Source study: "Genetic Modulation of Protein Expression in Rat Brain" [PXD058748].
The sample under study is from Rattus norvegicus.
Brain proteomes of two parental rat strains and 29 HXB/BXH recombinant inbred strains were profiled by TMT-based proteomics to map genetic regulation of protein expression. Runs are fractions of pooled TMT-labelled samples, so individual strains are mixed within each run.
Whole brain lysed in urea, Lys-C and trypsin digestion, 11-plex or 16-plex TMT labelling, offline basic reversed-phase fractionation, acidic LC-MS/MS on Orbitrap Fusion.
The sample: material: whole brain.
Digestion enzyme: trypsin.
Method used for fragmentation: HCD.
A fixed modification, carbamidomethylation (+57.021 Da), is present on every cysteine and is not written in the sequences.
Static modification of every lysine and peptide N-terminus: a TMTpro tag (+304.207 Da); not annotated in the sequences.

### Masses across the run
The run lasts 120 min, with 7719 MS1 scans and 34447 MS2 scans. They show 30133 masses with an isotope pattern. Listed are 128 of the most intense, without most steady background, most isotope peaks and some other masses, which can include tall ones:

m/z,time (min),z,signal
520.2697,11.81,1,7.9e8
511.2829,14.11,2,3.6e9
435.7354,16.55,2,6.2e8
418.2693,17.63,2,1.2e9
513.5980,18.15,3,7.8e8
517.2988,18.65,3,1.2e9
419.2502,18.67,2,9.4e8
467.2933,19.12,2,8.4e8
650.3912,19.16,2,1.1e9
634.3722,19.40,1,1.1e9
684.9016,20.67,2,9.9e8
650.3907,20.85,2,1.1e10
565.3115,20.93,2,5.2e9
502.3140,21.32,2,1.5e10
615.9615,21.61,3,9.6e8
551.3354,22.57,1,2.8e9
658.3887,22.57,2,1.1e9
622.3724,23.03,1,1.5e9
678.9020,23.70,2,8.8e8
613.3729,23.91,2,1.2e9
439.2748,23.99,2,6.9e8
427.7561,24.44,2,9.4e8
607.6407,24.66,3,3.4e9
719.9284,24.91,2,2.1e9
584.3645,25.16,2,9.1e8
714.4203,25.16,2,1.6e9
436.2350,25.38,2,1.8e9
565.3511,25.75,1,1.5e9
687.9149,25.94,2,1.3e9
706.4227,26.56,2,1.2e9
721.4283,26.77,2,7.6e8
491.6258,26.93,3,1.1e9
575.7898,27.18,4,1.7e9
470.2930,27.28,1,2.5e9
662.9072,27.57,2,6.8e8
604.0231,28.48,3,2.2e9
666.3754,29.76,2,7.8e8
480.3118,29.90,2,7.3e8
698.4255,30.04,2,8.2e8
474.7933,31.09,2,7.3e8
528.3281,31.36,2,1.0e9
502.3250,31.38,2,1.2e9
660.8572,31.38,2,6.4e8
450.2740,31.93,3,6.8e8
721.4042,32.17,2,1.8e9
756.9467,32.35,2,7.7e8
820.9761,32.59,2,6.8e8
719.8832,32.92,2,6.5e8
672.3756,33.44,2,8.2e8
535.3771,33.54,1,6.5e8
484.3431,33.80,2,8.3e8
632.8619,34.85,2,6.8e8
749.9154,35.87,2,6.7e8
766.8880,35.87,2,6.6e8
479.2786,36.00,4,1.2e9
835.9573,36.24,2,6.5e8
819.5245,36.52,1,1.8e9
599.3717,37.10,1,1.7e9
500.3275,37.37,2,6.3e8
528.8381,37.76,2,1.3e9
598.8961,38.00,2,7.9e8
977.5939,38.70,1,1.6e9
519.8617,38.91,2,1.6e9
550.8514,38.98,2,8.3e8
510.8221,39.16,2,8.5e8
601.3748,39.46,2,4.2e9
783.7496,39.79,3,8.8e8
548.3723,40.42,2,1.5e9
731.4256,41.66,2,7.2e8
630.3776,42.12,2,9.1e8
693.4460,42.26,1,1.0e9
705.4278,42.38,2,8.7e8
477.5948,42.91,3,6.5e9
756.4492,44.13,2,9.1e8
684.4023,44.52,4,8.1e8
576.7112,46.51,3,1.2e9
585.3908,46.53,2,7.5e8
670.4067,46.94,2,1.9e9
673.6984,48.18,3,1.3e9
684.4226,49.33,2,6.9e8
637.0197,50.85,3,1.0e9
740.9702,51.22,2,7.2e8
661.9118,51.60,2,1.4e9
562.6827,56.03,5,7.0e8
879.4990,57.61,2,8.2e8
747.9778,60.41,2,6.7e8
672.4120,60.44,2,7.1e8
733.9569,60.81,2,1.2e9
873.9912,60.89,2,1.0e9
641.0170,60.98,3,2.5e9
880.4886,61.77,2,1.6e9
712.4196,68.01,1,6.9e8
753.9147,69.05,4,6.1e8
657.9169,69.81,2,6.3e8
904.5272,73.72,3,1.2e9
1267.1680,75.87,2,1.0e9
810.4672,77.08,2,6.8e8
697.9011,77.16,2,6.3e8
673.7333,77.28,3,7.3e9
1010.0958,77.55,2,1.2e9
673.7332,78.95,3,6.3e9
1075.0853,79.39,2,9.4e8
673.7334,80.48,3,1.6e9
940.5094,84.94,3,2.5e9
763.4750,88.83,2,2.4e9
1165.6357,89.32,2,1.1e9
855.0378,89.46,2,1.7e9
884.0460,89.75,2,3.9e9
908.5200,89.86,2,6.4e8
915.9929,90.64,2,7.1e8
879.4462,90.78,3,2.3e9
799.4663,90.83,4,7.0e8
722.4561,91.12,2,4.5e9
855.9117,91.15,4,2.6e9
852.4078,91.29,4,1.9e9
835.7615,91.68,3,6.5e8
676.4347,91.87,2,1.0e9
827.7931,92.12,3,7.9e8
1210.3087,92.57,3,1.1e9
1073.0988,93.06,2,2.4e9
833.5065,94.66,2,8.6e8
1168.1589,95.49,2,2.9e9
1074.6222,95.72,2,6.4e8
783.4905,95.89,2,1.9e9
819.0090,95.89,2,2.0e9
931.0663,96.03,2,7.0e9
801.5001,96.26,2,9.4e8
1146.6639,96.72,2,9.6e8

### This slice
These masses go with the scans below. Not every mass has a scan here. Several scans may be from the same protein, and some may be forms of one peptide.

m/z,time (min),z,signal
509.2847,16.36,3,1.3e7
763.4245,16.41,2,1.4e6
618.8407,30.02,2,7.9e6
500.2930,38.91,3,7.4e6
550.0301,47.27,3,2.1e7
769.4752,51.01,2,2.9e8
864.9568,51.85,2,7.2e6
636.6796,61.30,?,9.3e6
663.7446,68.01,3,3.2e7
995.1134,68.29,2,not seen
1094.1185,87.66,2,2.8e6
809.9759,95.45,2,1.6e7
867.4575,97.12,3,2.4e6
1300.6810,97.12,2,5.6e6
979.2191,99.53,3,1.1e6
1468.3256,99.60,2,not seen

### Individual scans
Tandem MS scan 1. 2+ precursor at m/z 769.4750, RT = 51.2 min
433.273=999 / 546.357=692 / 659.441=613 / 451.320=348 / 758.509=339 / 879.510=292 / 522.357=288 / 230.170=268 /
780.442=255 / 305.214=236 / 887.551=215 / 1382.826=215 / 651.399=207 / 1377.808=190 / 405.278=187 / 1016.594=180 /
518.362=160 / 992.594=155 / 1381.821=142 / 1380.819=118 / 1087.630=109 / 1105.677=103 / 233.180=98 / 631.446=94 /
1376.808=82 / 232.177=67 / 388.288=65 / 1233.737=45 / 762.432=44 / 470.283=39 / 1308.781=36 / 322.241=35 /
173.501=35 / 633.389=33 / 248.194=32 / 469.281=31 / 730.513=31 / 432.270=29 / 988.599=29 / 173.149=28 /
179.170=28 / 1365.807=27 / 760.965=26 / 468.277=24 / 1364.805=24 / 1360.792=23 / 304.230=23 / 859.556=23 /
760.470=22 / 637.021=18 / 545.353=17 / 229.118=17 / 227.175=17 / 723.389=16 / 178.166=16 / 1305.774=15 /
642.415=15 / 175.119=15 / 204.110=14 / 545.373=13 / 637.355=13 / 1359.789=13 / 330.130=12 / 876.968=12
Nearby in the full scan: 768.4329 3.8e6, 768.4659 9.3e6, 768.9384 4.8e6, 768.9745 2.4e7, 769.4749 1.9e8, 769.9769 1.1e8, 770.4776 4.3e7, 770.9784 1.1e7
Peptide candidates: {"QIIVEEAK": "firm"}
Source protein: Cofilin 2, muscle (Predicted), isoform CRA_b (Cfl2, A6HBL2)
Peak identities: {"451.320": "y1", "522.357": "y2", "651.399": "y3", "780.442": "y4", "879.510": "y5", "992.594": "y6", "1105.677": "y7", "433.273": "b1", "546.357": "b2", "659.441": "b3", "758.509": "b4", "887.551": "b5", "1016.594": "b6", "1087.630": "b7", "633.389": "y3-H2O", "762.432": "y4-H2O", "642.415": "b3-NH3", "405.278": "a1", "518.362": "a2", "631.446": "a3", "730.513": "a4", "859.556": "a5", "988.599": "a6", "760.470": "precursor-H2O 2+", "760.965": "precursor-NH3 2+", "227.175": "int(II)", "229.118": "int(VE)", "330.130": "int(EEA)", "305.214": "cleaved tag"}

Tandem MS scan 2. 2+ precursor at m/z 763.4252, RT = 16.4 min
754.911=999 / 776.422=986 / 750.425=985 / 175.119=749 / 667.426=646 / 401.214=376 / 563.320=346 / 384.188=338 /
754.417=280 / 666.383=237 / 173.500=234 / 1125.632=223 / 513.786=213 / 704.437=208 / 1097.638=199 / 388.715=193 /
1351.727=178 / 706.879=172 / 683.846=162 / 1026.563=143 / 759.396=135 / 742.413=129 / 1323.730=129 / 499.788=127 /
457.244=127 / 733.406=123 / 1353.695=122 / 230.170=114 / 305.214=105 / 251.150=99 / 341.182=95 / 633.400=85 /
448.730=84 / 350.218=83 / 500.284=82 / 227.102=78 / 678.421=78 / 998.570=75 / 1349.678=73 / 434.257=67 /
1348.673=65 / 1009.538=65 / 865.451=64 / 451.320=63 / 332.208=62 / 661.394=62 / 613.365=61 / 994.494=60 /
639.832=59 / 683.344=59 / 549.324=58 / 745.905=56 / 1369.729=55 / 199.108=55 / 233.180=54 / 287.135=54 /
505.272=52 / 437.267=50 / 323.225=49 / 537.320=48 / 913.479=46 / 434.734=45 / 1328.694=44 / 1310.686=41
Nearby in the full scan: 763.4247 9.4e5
Peptide candidates: {"AREDHLVPER": "firm"}
Source protein: Inter-alpha-trypsin inhibitor heavy chain H3 (Itih3, Q63416)
Peak identities: {"175.119": "y1", "401.214": "y3", "500.284": "y4", "613.365": "y5", "750.425": "y6", "865.451": "y7", "994.494": "y8", "661.394": "b3", "776.422": "b4", "913.479": "b5", "457.244": "b5 2+", "1026.563": "b6", "513.786": "b6 2+", "1125.632": "b7", "563.320": "b7 2+", "1351.727": "b9", "287.135": "y2-NH3", "384.188": "y3-NH3", "733.406": "y6-NH3", "759.396": "b4-NH3", "448.730": "b5-NH3 2+", "1009.538": "b6-NH3", "505.272": "b6-NH3 2+", "633.400": "a3", "998.570": "a6", "1097.638": "a7", "1323.730": "a9", "754.417": "precursor-H2O 2+", "754.911": "precursor-NH3 2+", "199.108": "int(PE-CO)", "227.102": "int(PE)", "251.150": "int(HL)", "350.218": "int(HLV)", "305.214": "cleaved tag"}

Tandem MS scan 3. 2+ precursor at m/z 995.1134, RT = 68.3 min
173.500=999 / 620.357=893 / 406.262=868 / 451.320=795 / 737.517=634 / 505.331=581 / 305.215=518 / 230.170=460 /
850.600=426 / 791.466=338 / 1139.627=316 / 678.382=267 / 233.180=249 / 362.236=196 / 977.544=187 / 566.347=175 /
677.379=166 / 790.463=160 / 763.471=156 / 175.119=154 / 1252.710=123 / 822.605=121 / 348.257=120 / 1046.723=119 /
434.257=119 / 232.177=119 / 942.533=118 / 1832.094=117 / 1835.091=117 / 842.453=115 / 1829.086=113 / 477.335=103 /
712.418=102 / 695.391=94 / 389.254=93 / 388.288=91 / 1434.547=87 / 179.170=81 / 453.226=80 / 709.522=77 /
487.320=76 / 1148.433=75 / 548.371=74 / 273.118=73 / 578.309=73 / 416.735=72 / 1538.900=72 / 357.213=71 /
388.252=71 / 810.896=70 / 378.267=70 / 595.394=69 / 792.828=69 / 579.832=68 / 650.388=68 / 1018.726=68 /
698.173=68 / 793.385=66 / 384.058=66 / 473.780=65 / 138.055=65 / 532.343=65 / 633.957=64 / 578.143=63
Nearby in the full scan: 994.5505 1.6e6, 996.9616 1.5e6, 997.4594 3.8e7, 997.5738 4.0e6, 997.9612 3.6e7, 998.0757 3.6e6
Peptide candidates: {"KLPVTFEDK": "firm"}
Source protein: Intersectin-1 (Itsn1, Q9WVE9)
Peak identities: {"451.320": "y1", "566.347": "y2", "695.391": "y3", "842.453": "y4", "1139.627": "y7", "1252.710": "y8", "737.517": "b1", "850.600": "b2", "1046.723": "b4", "1538.900": "b8", "677.379": "y3-H2O", "709.522": "a1", "822.605": "a2", "1018.726": "a4", "305.215": "cleaved tag"}

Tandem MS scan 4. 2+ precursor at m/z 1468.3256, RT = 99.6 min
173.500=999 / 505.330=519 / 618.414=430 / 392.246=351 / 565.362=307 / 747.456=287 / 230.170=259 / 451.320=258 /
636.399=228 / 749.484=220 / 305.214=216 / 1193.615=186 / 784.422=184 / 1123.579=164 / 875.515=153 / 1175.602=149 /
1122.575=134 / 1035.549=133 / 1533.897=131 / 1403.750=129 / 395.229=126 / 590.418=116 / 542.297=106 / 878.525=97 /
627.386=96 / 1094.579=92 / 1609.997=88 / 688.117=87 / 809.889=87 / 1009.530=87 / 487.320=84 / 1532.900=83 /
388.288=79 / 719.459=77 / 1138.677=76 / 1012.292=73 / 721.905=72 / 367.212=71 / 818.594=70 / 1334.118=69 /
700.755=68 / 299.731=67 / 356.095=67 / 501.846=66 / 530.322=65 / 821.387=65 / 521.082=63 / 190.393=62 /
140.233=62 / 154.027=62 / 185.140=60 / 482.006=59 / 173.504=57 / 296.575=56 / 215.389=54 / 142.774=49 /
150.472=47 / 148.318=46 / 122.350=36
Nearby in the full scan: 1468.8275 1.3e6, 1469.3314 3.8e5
Peptide candidates: {"SLIEQCSAPLPPSIFLELANK": "firm"}
Source protein: Farnesyl pyrophosphate synthase (Fdps, Q7TPK0)
Peak identities: {"451.320": "y1", "565.362": "y2", "636.399": "y3", "749.484": "y4", "878.525": "y5", "1138.677": "y7", "1532.900": "y11", "392.246": "b1", "505.330": "b2", "618.414": "b3", "747.456": "b4", "875.515": "b5", "1035.549": "b6", "1122.575": "b7", "1193.615": "b8", "1403.750": "b10", "487.320": "b2-H2O", "1175.602": "b8-H2O", "590.418": "a3", "719.459": "a4", "1094.579": "a7", "395.229": "int(LPPS)", "542.297": "int(PPSIF)", "305.214": "cleaved tag", "1123.579": "b7 M+1", "1533.897": "y11 M+1"}

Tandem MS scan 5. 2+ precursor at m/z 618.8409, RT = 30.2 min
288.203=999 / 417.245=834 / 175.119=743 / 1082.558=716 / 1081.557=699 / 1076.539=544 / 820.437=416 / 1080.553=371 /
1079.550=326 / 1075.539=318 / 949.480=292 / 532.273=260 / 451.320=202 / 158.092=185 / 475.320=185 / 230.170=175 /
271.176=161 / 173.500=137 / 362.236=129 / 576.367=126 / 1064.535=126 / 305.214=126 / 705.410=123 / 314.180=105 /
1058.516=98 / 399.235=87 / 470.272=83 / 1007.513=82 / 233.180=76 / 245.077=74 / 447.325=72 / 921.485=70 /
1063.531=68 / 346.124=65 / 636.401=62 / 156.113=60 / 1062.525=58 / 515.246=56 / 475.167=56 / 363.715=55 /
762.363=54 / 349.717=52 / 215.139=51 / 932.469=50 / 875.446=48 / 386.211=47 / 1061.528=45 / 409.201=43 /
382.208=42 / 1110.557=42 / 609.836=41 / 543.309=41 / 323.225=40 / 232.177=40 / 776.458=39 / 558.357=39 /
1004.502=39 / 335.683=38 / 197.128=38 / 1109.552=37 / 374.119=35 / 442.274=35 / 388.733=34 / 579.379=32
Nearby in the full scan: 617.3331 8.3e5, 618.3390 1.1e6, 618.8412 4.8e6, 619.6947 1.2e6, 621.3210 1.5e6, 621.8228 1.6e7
Peptide candidates: {"GLTEDEIR": "firm"}
Source protein: Atypical kinase COQ8B, mitochondrial (Coq8b, Q6AY19)
Peak identities: {"175.119": "y1", "288.203": "y2", "417.245": "y3", "532.273": "y4", "762.363": "y6", "875.446": "y7", "362.236": "b1", "475.320": "b2", "576.367": "b3", "705.410": "b4", "820.437": "b5", "949.480": "b6", "158.092": "y1-NH3", "271.176": "y2-NH3", "399.235": "y3-H2O", "515.246": "y4-NH3", "558.357": "b3-H2O", "447.325": "a2", "921.485": "a6", "609.836": "precursor-H2O 2+", "197.128": "int(LT-H2O)", "215.139": "int(LT)", "245.077": "int(ED)", "346.124": "int(TED)", "374.119": "int(EDE)", "475.167": "int(TEDE)", "305.214": "cleaved tag"}

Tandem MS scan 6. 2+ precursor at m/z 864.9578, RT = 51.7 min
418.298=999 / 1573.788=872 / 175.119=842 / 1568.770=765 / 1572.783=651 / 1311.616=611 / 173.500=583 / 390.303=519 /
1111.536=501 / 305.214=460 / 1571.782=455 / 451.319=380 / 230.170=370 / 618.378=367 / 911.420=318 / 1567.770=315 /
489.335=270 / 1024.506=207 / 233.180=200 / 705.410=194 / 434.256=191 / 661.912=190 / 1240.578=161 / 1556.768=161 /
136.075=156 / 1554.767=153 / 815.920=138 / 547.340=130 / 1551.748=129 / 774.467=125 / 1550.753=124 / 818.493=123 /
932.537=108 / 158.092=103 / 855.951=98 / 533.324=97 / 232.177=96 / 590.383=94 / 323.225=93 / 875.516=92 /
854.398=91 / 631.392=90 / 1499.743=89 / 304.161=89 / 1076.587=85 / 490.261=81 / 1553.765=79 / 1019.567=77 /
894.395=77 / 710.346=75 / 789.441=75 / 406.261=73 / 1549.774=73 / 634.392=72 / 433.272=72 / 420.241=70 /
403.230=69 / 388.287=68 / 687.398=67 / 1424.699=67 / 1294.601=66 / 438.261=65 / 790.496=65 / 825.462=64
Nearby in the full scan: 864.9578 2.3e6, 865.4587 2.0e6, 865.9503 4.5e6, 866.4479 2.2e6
Peptide candidates: {"IAESLGGSGYSVER": "firm"}
Source protein: EFR3 homolog A (Efr3a, A0ABK0LXL3)
Peak identities: {"175.119": "y1", "304.161": "y2", "403.230": "y3", "490.261": "y4", "710.346": "y6", "854.398": "y8", "911.420": "y9", "1024.506": "y10", "1111.536": "y11", "1240.578": "y12", "1311.616": "y13", "418.298": "b1", "489.335": "b2", "618.378": "b3", "705.410": "b4", "818.493": "b5", "875.516": "b6", "932.537": "b7", "1019.567": "b8", "1076.587": "b9", "158.092": "y1-NH3", "894.395": "y9-NH3", "687.398": "b4-H2O", "390.303": "a1", "590.383": "a3", "790.496": "a5", "855.951": "precursor-H2O 2+", "136.075": "Y immonium", "305.214": "cleaved tag"}

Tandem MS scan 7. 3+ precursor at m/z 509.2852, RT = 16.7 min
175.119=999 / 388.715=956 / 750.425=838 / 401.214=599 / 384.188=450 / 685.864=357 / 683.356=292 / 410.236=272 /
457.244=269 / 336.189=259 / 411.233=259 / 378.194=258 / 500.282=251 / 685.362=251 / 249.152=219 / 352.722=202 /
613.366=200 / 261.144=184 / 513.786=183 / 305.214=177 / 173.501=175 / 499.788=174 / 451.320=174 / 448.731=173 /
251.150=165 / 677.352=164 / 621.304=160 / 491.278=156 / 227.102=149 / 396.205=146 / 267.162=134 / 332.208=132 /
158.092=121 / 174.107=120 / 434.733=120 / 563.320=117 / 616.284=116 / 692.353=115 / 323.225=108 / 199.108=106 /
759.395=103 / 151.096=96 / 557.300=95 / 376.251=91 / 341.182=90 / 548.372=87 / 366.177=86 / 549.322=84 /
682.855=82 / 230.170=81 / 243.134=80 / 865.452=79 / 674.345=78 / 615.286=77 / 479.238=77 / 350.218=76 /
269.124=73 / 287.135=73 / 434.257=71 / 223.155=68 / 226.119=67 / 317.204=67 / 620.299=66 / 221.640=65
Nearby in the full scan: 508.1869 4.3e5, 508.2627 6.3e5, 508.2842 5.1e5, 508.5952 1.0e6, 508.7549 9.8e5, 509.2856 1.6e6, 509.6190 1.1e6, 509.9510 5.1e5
Same neutral mass as scan 2, in a different charge state and at about the same time. Recurring here: scan 2's b6 2+, b7 2+, y1, y3, y4, y5, y6 and y7.
Peptide candidates: {"AREDHLVPER": "firm"}
Source protein: Inter-alpha-trypsin inhibitor heavy chain H3 (Itih3, Q63416)
Peak identities: {"175.119": "y1", "401.214": "y3", "500.282": "y4", "613.366": "y5", "750.425": "y6", "865.452": "y7", "376.251": "b1", "388.715": "b4 2+", "457.244": "b5 2+", "513.786": "b6 2+", "563.320": "b7 2+", "158.092": "y1-NH3", "287.135": "y2-NH3", "384.188": "y3-NH3", "759.395": "b4-NH3", "448.731": "b5-NH3 2+", "199.108": "int(PE-CO)", "223.155": "int(HL-CO)", "227.102": "int(PE)", "251.150": "int(HL)", "350.218": "int(HLV)", "366.177": "int(DHL)", "305.214": "cleaved tag"}

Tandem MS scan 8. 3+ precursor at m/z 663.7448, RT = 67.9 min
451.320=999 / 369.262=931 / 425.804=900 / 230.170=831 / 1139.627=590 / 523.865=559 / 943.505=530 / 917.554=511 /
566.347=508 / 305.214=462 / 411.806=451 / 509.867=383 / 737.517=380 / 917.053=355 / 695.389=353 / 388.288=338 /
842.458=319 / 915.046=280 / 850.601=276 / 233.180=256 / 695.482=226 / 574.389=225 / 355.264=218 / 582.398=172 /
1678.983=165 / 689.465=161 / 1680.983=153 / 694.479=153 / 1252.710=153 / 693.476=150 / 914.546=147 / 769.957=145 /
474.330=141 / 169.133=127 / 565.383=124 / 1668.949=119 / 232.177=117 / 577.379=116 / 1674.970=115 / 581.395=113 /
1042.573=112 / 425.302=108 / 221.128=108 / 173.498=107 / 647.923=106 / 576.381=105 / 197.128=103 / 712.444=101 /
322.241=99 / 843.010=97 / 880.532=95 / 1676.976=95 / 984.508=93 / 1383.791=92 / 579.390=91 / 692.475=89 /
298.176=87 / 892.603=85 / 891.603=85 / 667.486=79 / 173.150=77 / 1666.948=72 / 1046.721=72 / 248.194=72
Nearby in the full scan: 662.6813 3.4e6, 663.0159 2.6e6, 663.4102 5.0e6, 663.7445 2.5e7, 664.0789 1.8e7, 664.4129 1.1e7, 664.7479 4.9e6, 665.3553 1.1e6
The same neutral mass as scan 3, in a different charge state and at about the same time. The peaks in common include scan 3's b2, b4, y1, y2, y3, y4, y7 and y8.
Peptide candidates: {"KLPVTFEDK": "firm"}
Source protein: Intersectin-1 (Itsn1, Q9WVE9)
Peak identities: {"451.320": "y1", "566.347": "y2", "695.389": "y3", "842.458": "y4", "943.505": "y5", "1042.573": "y6", "1139.627": "y7", "1252.710": "y8", "737.517": "b1", "369.262": "b1 2+", "850.601": "b2", "425.804": "b2 2+", "474.330": "b3 2+", "1046.721": "b4", "523.865": "b4 2+", "574.389": "b5 2+", "647.923": "b6 2+", "712.444": "b7 2+", "769.957": "b8 2+", "565.383": "b5-H2O 2+", "169.133": "int(PV-CO)", "197.128": "int(PV)", "298.176": "int(PVT)", "305.214": "cleaved tag"}

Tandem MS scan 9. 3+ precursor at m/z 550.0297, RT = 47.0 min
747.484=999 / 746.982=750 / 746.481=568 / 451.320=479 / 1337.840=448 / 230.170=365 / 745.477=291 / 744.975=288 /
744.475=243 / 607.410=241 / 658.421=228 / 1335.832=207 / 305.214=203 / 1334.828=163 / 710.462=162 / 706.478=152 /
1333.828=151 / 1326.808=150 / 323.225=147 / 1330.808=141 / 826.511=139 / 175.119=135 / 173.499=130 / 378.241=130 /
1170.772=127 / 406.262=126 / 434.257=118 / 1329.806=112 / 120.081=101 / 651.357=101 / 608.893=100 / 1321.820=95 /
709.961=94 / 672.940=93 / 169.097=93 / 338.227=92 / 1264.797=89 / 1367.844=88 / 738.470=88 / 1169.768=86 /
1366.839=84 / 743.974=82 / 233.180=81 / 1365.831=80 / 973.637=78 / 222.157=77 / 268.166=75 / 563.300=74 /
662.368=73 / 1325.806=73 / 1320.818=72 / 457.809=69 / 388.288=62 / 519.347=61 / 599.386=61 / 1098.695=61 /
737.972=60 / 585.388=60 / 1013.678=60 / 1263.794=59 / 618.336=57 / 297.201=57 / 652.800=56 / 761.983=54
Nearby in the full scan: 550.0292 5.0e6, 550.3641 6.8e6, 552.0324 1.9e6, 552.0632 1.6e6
Peptide candidates: {"TLRPAVVGVK": "firm"}
Source protein: Voltage-dependent calcium channel subunit alpha-2/delta-2 (Cacna2d2, Q8CFG6)
Peak identities: {"451.320": "y1", "607.410": "y3", "706.478": "y4", "973.637": "y7", "406.262": "b1", "519.347": "b2", "338.227": "b3 2+", "1098.695": "b8", "599.386": "b9 2+", "658.421": "b3-NH3", "378.241": "b4-NH3 2+", "826.511": "b5-NH3", "305.214": "cleaved tag"}

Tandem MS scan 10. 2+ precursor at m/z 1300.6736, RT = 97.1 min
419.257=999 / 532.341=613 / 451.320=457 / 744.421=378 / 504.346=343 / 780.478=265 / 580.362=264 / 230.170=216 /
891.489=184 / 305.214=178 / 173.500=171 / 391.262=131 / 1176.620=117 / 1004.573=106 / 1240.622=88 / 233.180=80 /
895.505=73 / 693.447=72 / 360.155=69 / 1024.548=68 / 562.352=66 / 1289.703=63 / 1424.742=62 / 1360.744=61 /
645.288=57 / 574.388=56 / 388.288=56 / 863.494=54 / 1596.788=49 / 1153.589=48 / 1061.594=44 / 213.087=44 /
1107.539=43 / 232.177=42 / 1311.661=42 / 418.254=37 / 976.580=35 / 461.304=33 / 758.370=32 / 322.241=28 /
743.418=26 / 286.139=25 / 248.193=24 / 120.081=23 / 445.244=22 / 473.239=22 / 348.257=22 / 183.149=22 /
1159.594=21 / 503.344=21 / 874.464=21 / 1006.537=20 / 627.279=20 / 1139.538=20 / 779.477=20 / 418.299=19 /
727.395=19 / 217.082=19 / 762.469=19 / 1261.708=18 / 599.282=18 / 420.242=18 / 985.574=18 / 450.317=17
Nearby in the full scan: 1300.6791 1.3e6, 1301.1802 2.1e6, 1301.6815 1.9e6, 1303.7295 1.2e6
Peptide candidates: {"NLPDFLGDLASEEDSIEK": "good"}
Source protein: Hamartin (Tsc1, Q9Z136)
Peak identities: {"451.320": "y1", "580.362": "y2", "693.447": "y3", "780.478": "y4", "895.505": "y5", "1024.548": "y6", "1153.589": "y7", "1240.622": "y8", "1311.661": "y9", "1424.742": "y10", "1596.788": "y12", "419.257": "b1", "532.341": "b2", "744.421": "b4", "891.489": "b5", "1004.573": "b6", "1061.594": "b7", "1176.620": "b8", "1289.703": "b9", "1360.744": "b10", "562.352": "y2-H2O", "762.469": "y4-H2O", "1006.537": "y6-H2O", "727.395": "b4-NH3", "874.464": "b5-NH3", "1159.594": "b8-NH3", "391.262": "a1", "504.346": "a2", "863.494": "a5", "976.580": "a6", "1261.708": "a9", "213.087": "int(PD)", "217.082": "int(SE)", "286.139": "int(LGD)", "360.155": "int(PDF)", "473.239": "int(LPDF)", "645.288": "int(PDFLGD)", "120.081": "F immonium", "305.214": "cleaved tag"}

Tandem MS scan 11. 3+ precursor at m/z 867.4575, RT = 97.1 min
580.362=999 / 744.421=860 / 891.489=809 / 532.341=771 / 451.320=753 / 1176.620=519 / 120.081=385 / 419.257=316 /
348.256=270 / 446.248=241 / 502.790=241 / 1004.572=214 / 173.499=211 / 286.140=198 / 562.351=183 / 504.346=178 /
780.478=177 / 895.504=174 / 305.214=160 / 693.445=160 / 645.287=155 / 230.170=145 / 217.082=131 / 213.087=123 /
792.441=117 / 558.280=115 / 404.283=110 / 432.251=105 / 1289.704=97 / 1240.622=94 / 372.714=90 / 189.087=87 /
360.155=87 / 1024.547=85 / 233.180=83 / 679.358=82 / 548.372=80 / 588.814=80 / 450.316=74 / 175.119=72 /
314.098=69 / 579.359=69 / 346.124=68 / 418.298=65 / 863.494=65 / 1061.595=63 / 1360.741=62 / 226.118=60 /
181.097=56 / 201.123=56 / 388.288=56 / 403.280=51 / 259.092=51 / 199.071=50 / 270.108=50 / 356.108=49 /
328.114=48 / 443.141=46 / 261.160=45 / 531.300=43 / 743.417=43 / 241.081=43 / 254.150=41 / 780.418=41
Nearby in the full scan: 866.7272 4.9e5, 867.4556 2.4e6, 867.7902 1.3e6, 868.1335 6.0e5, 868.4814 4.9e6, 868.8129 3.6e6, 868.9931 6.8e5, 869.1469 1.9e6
The same neutral mass as scan 10, at another charge and at about the same time. The peaks in common include that scan's b10, y1, y2, y3, y4, y5, y6 and y8.
Peptide candidates: {"NLPDFLGDLASEEDSIEK": "firm"}
Source protein: Hamartin (Tsc1, Q9Z136)
Peak identities: {"451.320": "y1", "580.362": "y2", "693.445": "y3", "780.478": "y4", "895.504": "y5", "1024.547": "y6", "1240.622": "y8", "419.257": "b1", "532.341": "b2", "744.421": "b4", "891.489": "b5", "1004.572": "b6", "1061.595": "b7", "1176.620": "b8", "1289.704": "b9", "1360.741": "b10", "562.351": "y2-H2O", "504.346": "a2", "863.494": "a5", "189.087": "int(SE-CO)", "199.071": "int(SE-H2O)", "201.123": "int(SI)", "213.087": "int(PD)", "217.082": "int(SE)", "241.081": "int(EE-H2O)", "259.092": "int(EE)", "261.160": "int(FL)", "286.140": "int(LGD)", "328.114": "int(SEE-H2O)", "346.124": "int(SEE)", "360.155": "int(PDF)", "645.287": "int(PDFLGD)", "120.081": "F immonium", "305.214": "cleaved tag"}

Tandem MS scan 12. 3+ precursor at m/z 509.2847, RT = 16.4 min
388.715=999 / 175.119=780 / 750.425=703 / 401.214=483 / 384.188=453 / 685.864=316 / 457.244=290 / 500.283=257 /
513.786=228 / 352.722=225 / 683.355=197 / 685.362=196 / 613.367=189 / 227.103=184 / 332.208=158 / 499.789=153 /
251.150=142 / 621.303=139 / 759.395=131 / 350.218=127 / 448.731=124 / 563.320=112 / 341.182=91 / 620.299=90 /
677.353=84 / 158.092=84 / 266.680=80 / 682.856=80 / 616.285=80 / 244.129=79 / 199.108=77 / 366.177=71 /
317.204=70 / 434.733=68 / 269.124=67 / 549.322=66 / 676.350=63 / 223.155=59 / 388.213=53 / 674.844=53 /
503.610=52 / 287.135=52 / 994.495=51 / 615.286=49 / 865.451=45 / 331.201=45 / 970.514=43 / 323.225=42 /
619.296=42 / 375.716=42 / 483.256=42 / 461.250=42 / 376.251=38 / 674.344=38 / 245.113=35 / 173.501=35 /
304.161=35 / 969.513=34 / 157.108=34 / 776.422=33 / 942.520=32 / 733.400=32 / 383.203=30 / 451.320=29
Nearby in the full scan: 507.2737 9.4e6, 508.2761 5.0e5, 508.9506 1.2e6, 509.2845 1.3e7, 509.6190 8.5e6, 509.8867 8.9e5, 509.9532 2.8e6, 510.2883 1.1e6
The same precursor as scan 7 and at about the same time. The peaks in common include that scan's b6 2+, b7 2+, y1, y3, y4, y5, y6 and y7.
Peptide candidates: {"AREDHLVPER": "firm"}
Source protein: Inter-alpha-trypsin inhibitor heavy chain H3 (Itih3, Q63416)
Peak identities: {"175.119": "y1", "304.161": "y2", "401.214": "y3", "500.283": "y4", "613.367": "y5", "750.425": "y6", "375.716": "y6 2+", "865.451": "y7", "994.495": "y8", "376.251": "b1", "266.680": "b2 2+", "331.201": "b3 2+", "776.422": "b4", "388.715": "b4 2+", "457.244": "b5 2+", "513.786": "b6 2+", "563.320": "b7 2+", "157.108": "y1-H2O", "158.092": "y1-NH3", "287.135": "y2-NH3", "383.203": "y3-H2O", "384.188": "y3-NH3", "483.256": "y4-NH3", "733.400": "y6-NH3", "759.395": "b4-NH3", "448.731": "b5-NH3 2+", "503.610": "precursor-NH3 3+", "199.108": "int(PE-CO)", "223.155": "int(HL-CO)", "227.103": "int(PE)", "251.150": "int(HL)", "350.218": "int(HLV)", "366.177": "int(DHL)"}

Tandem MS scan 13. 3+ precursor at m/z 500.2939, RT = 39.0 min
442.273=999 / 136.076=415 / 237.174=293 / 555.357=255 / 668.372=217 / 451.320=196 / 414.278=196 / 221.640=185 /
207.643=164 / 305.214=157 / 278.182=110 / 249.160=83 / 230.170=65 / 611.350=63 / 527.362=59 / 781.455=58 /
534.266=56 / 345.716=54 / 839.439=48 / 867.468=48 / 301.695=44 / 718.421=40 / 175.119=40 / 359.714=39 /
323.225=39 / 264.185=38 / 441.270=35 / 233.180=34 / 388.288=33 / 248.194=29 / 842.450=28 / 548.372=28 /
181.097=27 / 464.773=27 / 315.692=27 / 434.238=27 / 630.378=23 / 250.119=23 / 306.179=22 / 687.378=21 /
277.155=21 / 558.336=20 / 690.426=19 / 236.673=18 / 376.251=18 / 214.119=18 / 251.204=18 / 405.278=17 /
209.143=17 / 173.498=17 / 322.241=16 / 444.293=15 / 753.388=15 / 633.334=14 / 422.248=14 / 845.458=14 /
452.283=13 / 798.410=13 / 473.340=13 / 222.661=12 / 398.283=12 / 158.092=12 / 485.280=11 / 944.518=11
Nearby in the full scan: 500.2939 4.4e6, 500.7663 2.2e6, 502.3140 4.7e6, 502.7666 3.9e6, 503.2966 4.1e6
Peptide candidates: {"HIYLGCK": "firm"}
Source protein: EFR3 homolog A (Efr3a, A0ABK0LXL3)
Peak identities: {"451.320": "y1", "611.350": "y2", "306.179": "y2 2+", "668.372": "y3", "781.455": "y4", "944.518": "y5", "442.273": "b1", "221.640": "b1 2+", "555.357": "b2", "278.182": "b2 2+", "718.421": "b3", "359.714": "b3 2+", "414.278": "a1", "527.362": "a2", "690.426": "a3", "249.160": "int(IY-CO)", "277.155": "int(IY)", "136.076": "Y immonium", "305.214": "cleaved tag"}

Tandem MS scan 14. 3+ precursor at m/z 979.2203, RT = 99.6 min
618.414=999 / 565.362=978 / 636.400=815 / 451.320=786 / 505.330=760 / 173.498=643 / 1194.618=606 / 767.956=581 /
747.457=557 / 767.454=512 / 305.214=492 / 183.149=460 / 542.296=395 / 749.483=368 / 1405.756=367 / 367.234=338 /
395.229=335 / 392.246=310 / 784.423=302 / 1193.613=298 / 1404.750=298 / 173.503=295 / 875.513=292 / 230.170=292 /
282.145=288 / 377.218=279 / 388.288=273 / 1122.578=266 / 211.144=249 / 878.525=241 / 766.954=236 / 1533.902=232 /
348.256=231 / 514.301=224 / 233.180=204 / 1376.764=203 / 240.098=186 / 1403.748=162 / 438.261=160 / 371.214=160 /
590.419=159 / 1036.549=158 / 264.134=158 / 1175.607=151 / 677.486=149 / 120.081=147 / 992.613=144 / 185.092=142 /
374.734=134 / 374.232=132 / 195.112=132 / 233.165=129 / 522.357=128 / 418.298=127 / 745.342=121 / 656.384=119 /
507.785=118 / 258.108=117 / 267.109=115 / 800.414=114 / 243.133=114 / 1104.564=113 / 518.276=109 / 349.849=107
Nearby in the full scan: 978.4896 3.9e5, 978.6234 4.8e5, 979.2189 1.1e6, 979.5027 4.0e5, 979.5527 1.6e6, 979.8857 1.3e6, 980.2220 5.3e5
Same neutral mass as scan 4, in a different charge state and at about the same time. Shared peaks include scan 4's b7, b8, b10, y1, y2, y3, y4 and y5.
Peptide candidates: {"SLIEQCSAPLPPSIFLELANK": "firm"}
Source protein: Farnesyl pyrophosphate synthase (Fdps, Q7TPK0)
Peak identities: {"451.320": "y1", "565.362": "y2", "636.400": "y3", "749.483": "y4", "878.525": "y5", "766.954": "y11 2+", "392.246": "b1", "505.330": "b2", "618.414": "b3", "747.457": "b4", "875.513": "b5", "1122.578": "b7", "1193.613": "b8", "1403.748": "b10", "1104.564": "b7-H2O", "1175.607": "b8-H2O", "590.419": "a3", "183.149": "int(PL-CO)", "185.092": "int(PS)", "195.112": "int(PP)", "211.144": "int(PL)", "240.098": "int(EQ-H2O)", "243.133": "int(IE)", "258.108": "int(EQ)", "264.134": "int(PPS-H2O)", "282.145": "int(PPS)", "395.229": "int(LPPS)", "542.296": "int(PPSIF)", "120.081": "F immonium", "305.214": "cleaved tag"}

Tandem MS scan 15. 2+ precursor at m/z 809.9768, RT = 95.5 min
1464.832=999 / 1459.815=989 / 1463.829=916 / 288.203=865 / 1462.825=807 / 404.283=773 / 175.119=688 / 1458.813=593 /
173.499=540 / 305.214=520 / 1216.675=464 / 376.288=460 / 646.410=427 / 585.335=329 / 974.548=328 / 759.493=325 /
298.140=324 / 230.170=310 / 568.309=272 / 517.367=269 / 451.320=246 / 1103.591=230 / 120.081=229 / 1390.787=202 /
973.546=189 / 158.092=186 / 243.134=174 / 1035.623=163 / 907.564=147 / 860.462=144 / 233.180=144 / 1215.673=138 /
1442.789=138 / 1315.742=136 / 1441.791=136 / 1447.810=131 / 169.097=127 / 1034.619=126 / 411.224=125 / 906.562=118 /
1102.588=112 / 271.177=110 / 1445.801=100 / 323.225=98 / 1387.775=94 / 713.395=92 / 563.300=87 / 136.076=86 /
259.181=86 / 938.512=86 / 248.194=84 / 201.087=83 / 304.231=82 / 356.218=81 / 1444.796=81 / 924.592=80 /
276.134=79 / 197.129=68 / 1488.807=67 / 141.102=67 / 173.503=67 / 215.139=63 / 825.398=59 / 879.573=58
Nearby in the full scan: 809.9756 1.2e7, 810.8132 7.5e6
Peptide candidates: {"VLELFQPAELR": "firm"}
Source protein: Hect domain and RLD 3 (Predicted), isoform CRA_a (Herc3, A6K140)
Peak identities: {"175.119": "y1", "288.203": "y2", "585.335": "y5", "713.395": "y6", "860.462": "y7", "973.546": "y8", "1102.588": "y9", "1215.673": "y10", "404.283": "b1", "517.367": "b2", "646.410": "b3", "759.493": "b4", "906.562": "b5", "1034.619": "b6", "158.092": "y1-NH3", "271.177": "y2-NH3", "568.309": "y5-NH3", "376.288": "a1", "298.140": "int(PAE)", "356.218": "int(LEL)", "411.224": "int(PAEL)", "120.081": "F immonium", "305.214": "cleaved tag", "1035.623": "b6 M+1"}

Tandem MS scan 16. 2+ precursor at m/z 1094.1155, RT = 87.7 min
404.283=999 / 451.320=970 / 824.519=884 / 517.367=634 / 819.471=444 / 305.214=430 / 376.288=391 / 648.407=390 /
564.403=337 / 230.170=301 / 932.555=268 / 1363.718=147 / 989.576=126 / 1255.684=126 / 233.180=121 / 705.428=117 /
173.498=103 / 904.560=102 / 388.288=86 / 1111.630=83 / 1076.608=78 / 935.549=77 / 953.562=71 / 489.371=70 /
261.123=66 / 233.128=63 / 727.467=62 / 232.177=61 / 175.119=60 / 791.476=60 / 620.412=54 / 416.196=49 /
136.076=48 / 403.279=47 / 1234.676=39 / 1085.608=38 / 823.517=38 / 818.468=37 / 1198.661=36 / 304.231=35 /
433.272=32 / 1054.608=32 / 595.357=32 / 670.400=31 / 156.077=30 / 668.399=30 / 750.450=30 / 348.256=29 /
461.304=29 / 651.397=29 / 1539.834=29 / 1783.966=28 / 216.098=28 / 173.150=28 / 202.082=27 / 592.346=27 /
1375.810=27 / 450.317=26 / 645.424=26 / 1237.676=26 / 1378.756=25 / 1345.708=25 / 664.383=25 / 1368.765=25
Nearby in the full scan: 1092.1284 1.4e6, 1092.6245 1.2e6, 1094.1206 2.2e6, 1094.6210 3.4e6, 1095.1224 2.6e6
Peptide candidates: {"VLMGNIGSGTEPYIK": "firm"}
Source protein: Dedicator of cytokinesis 10 (Dock10, A0ABK0KZN9)
Peak identities: {"451.320": "y1", "564.403": "y2", "727.467": "y3", "824.519": "y4", "953.562": "y5", "1054.608": "y6", "1111.630": "y7", "1198.661": "y8", "1255.684": "y9", "1368.765": "y10", "1539.834": "y12", "1783.966": "y14", "404.283": "b1", "517.367": "b2", "648.407": "b3", "705.428": "b4", "819.471": "b5", "932.555": "b6", "989.576": "b7", "1076.608": "b8", "1234.676": "b10", "1363.718": "b11", "935.549": "y5-H2O", "1237.676": "y9-H2O", "1345.708": "b11-H2O", "376.288": "a1", "489.371": "a2", "620.412": "a3", "791.476": "a5", "904.560": "a6", "1085.608": "precursor-NH3 2+", "202.082": "int(GSG)", "233.128": "int(PY-CO)", "261.123": "int(PY)", "416.196": "int(LMGN)", "136.076": "Y immonium", "305.214": "cleaved tag"}

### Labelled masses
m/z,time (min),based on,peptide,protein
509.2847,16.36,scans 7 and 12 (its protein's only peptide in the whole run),AREDHLVPER,Itih3 (rests on one peptide)
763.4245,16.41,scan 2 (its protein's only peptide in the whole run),AREDHLVPER,Itih3 (rests on one peptide)
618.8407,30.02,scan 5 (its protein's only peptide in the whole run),GLTEDEIR,Coq8b (rests on one peptide)
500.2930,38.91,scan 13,HIYLGCK,Efr3a
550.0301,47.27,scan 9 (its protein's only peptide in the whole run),TLRPAVVGVK,Cacna2d2 (rests on one peptide)
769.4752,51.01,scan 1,QIIVEEAK,Cfl2
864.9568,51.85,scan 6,IAESLGGSGYSVER,Efr3a
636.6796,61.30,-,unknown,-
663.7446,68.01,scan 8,KLPVTFEDK,Itsn1
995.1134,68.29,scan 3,KLPVTFEDK,Itsn1
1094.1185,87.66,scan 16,VLMGNIGSGTEPYIK,Dock10
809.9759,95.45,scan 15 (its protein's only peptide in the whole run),VLELFQPAELR,Herc3 (rests on one peptide)
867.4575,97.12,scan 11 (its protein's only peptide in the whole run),NLPDFLGDLASEEDSIEK,Tsc1 (rests on one peptide)
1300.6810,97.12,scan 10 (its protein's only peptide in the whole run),NLPDFLGDLASEEDSIEK,Tsc1 (rests on one peptide)
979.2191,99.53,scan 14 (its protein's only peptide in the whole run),SLIEQCSAPLPPSIFLELANK,Fdps (rests on one peptide)
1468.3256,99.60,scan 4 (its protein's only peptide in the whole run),SLIEQCSAPLPPSIFLELANK,Fdps (rests on one peptide)

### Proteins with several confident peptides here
- Scans 6 and 13: 2 peptides of EFR3 homolog A (Efr3a, A0ABK0LXL3). These scans cover residues 558-564 and 690-703 of its 846 residues.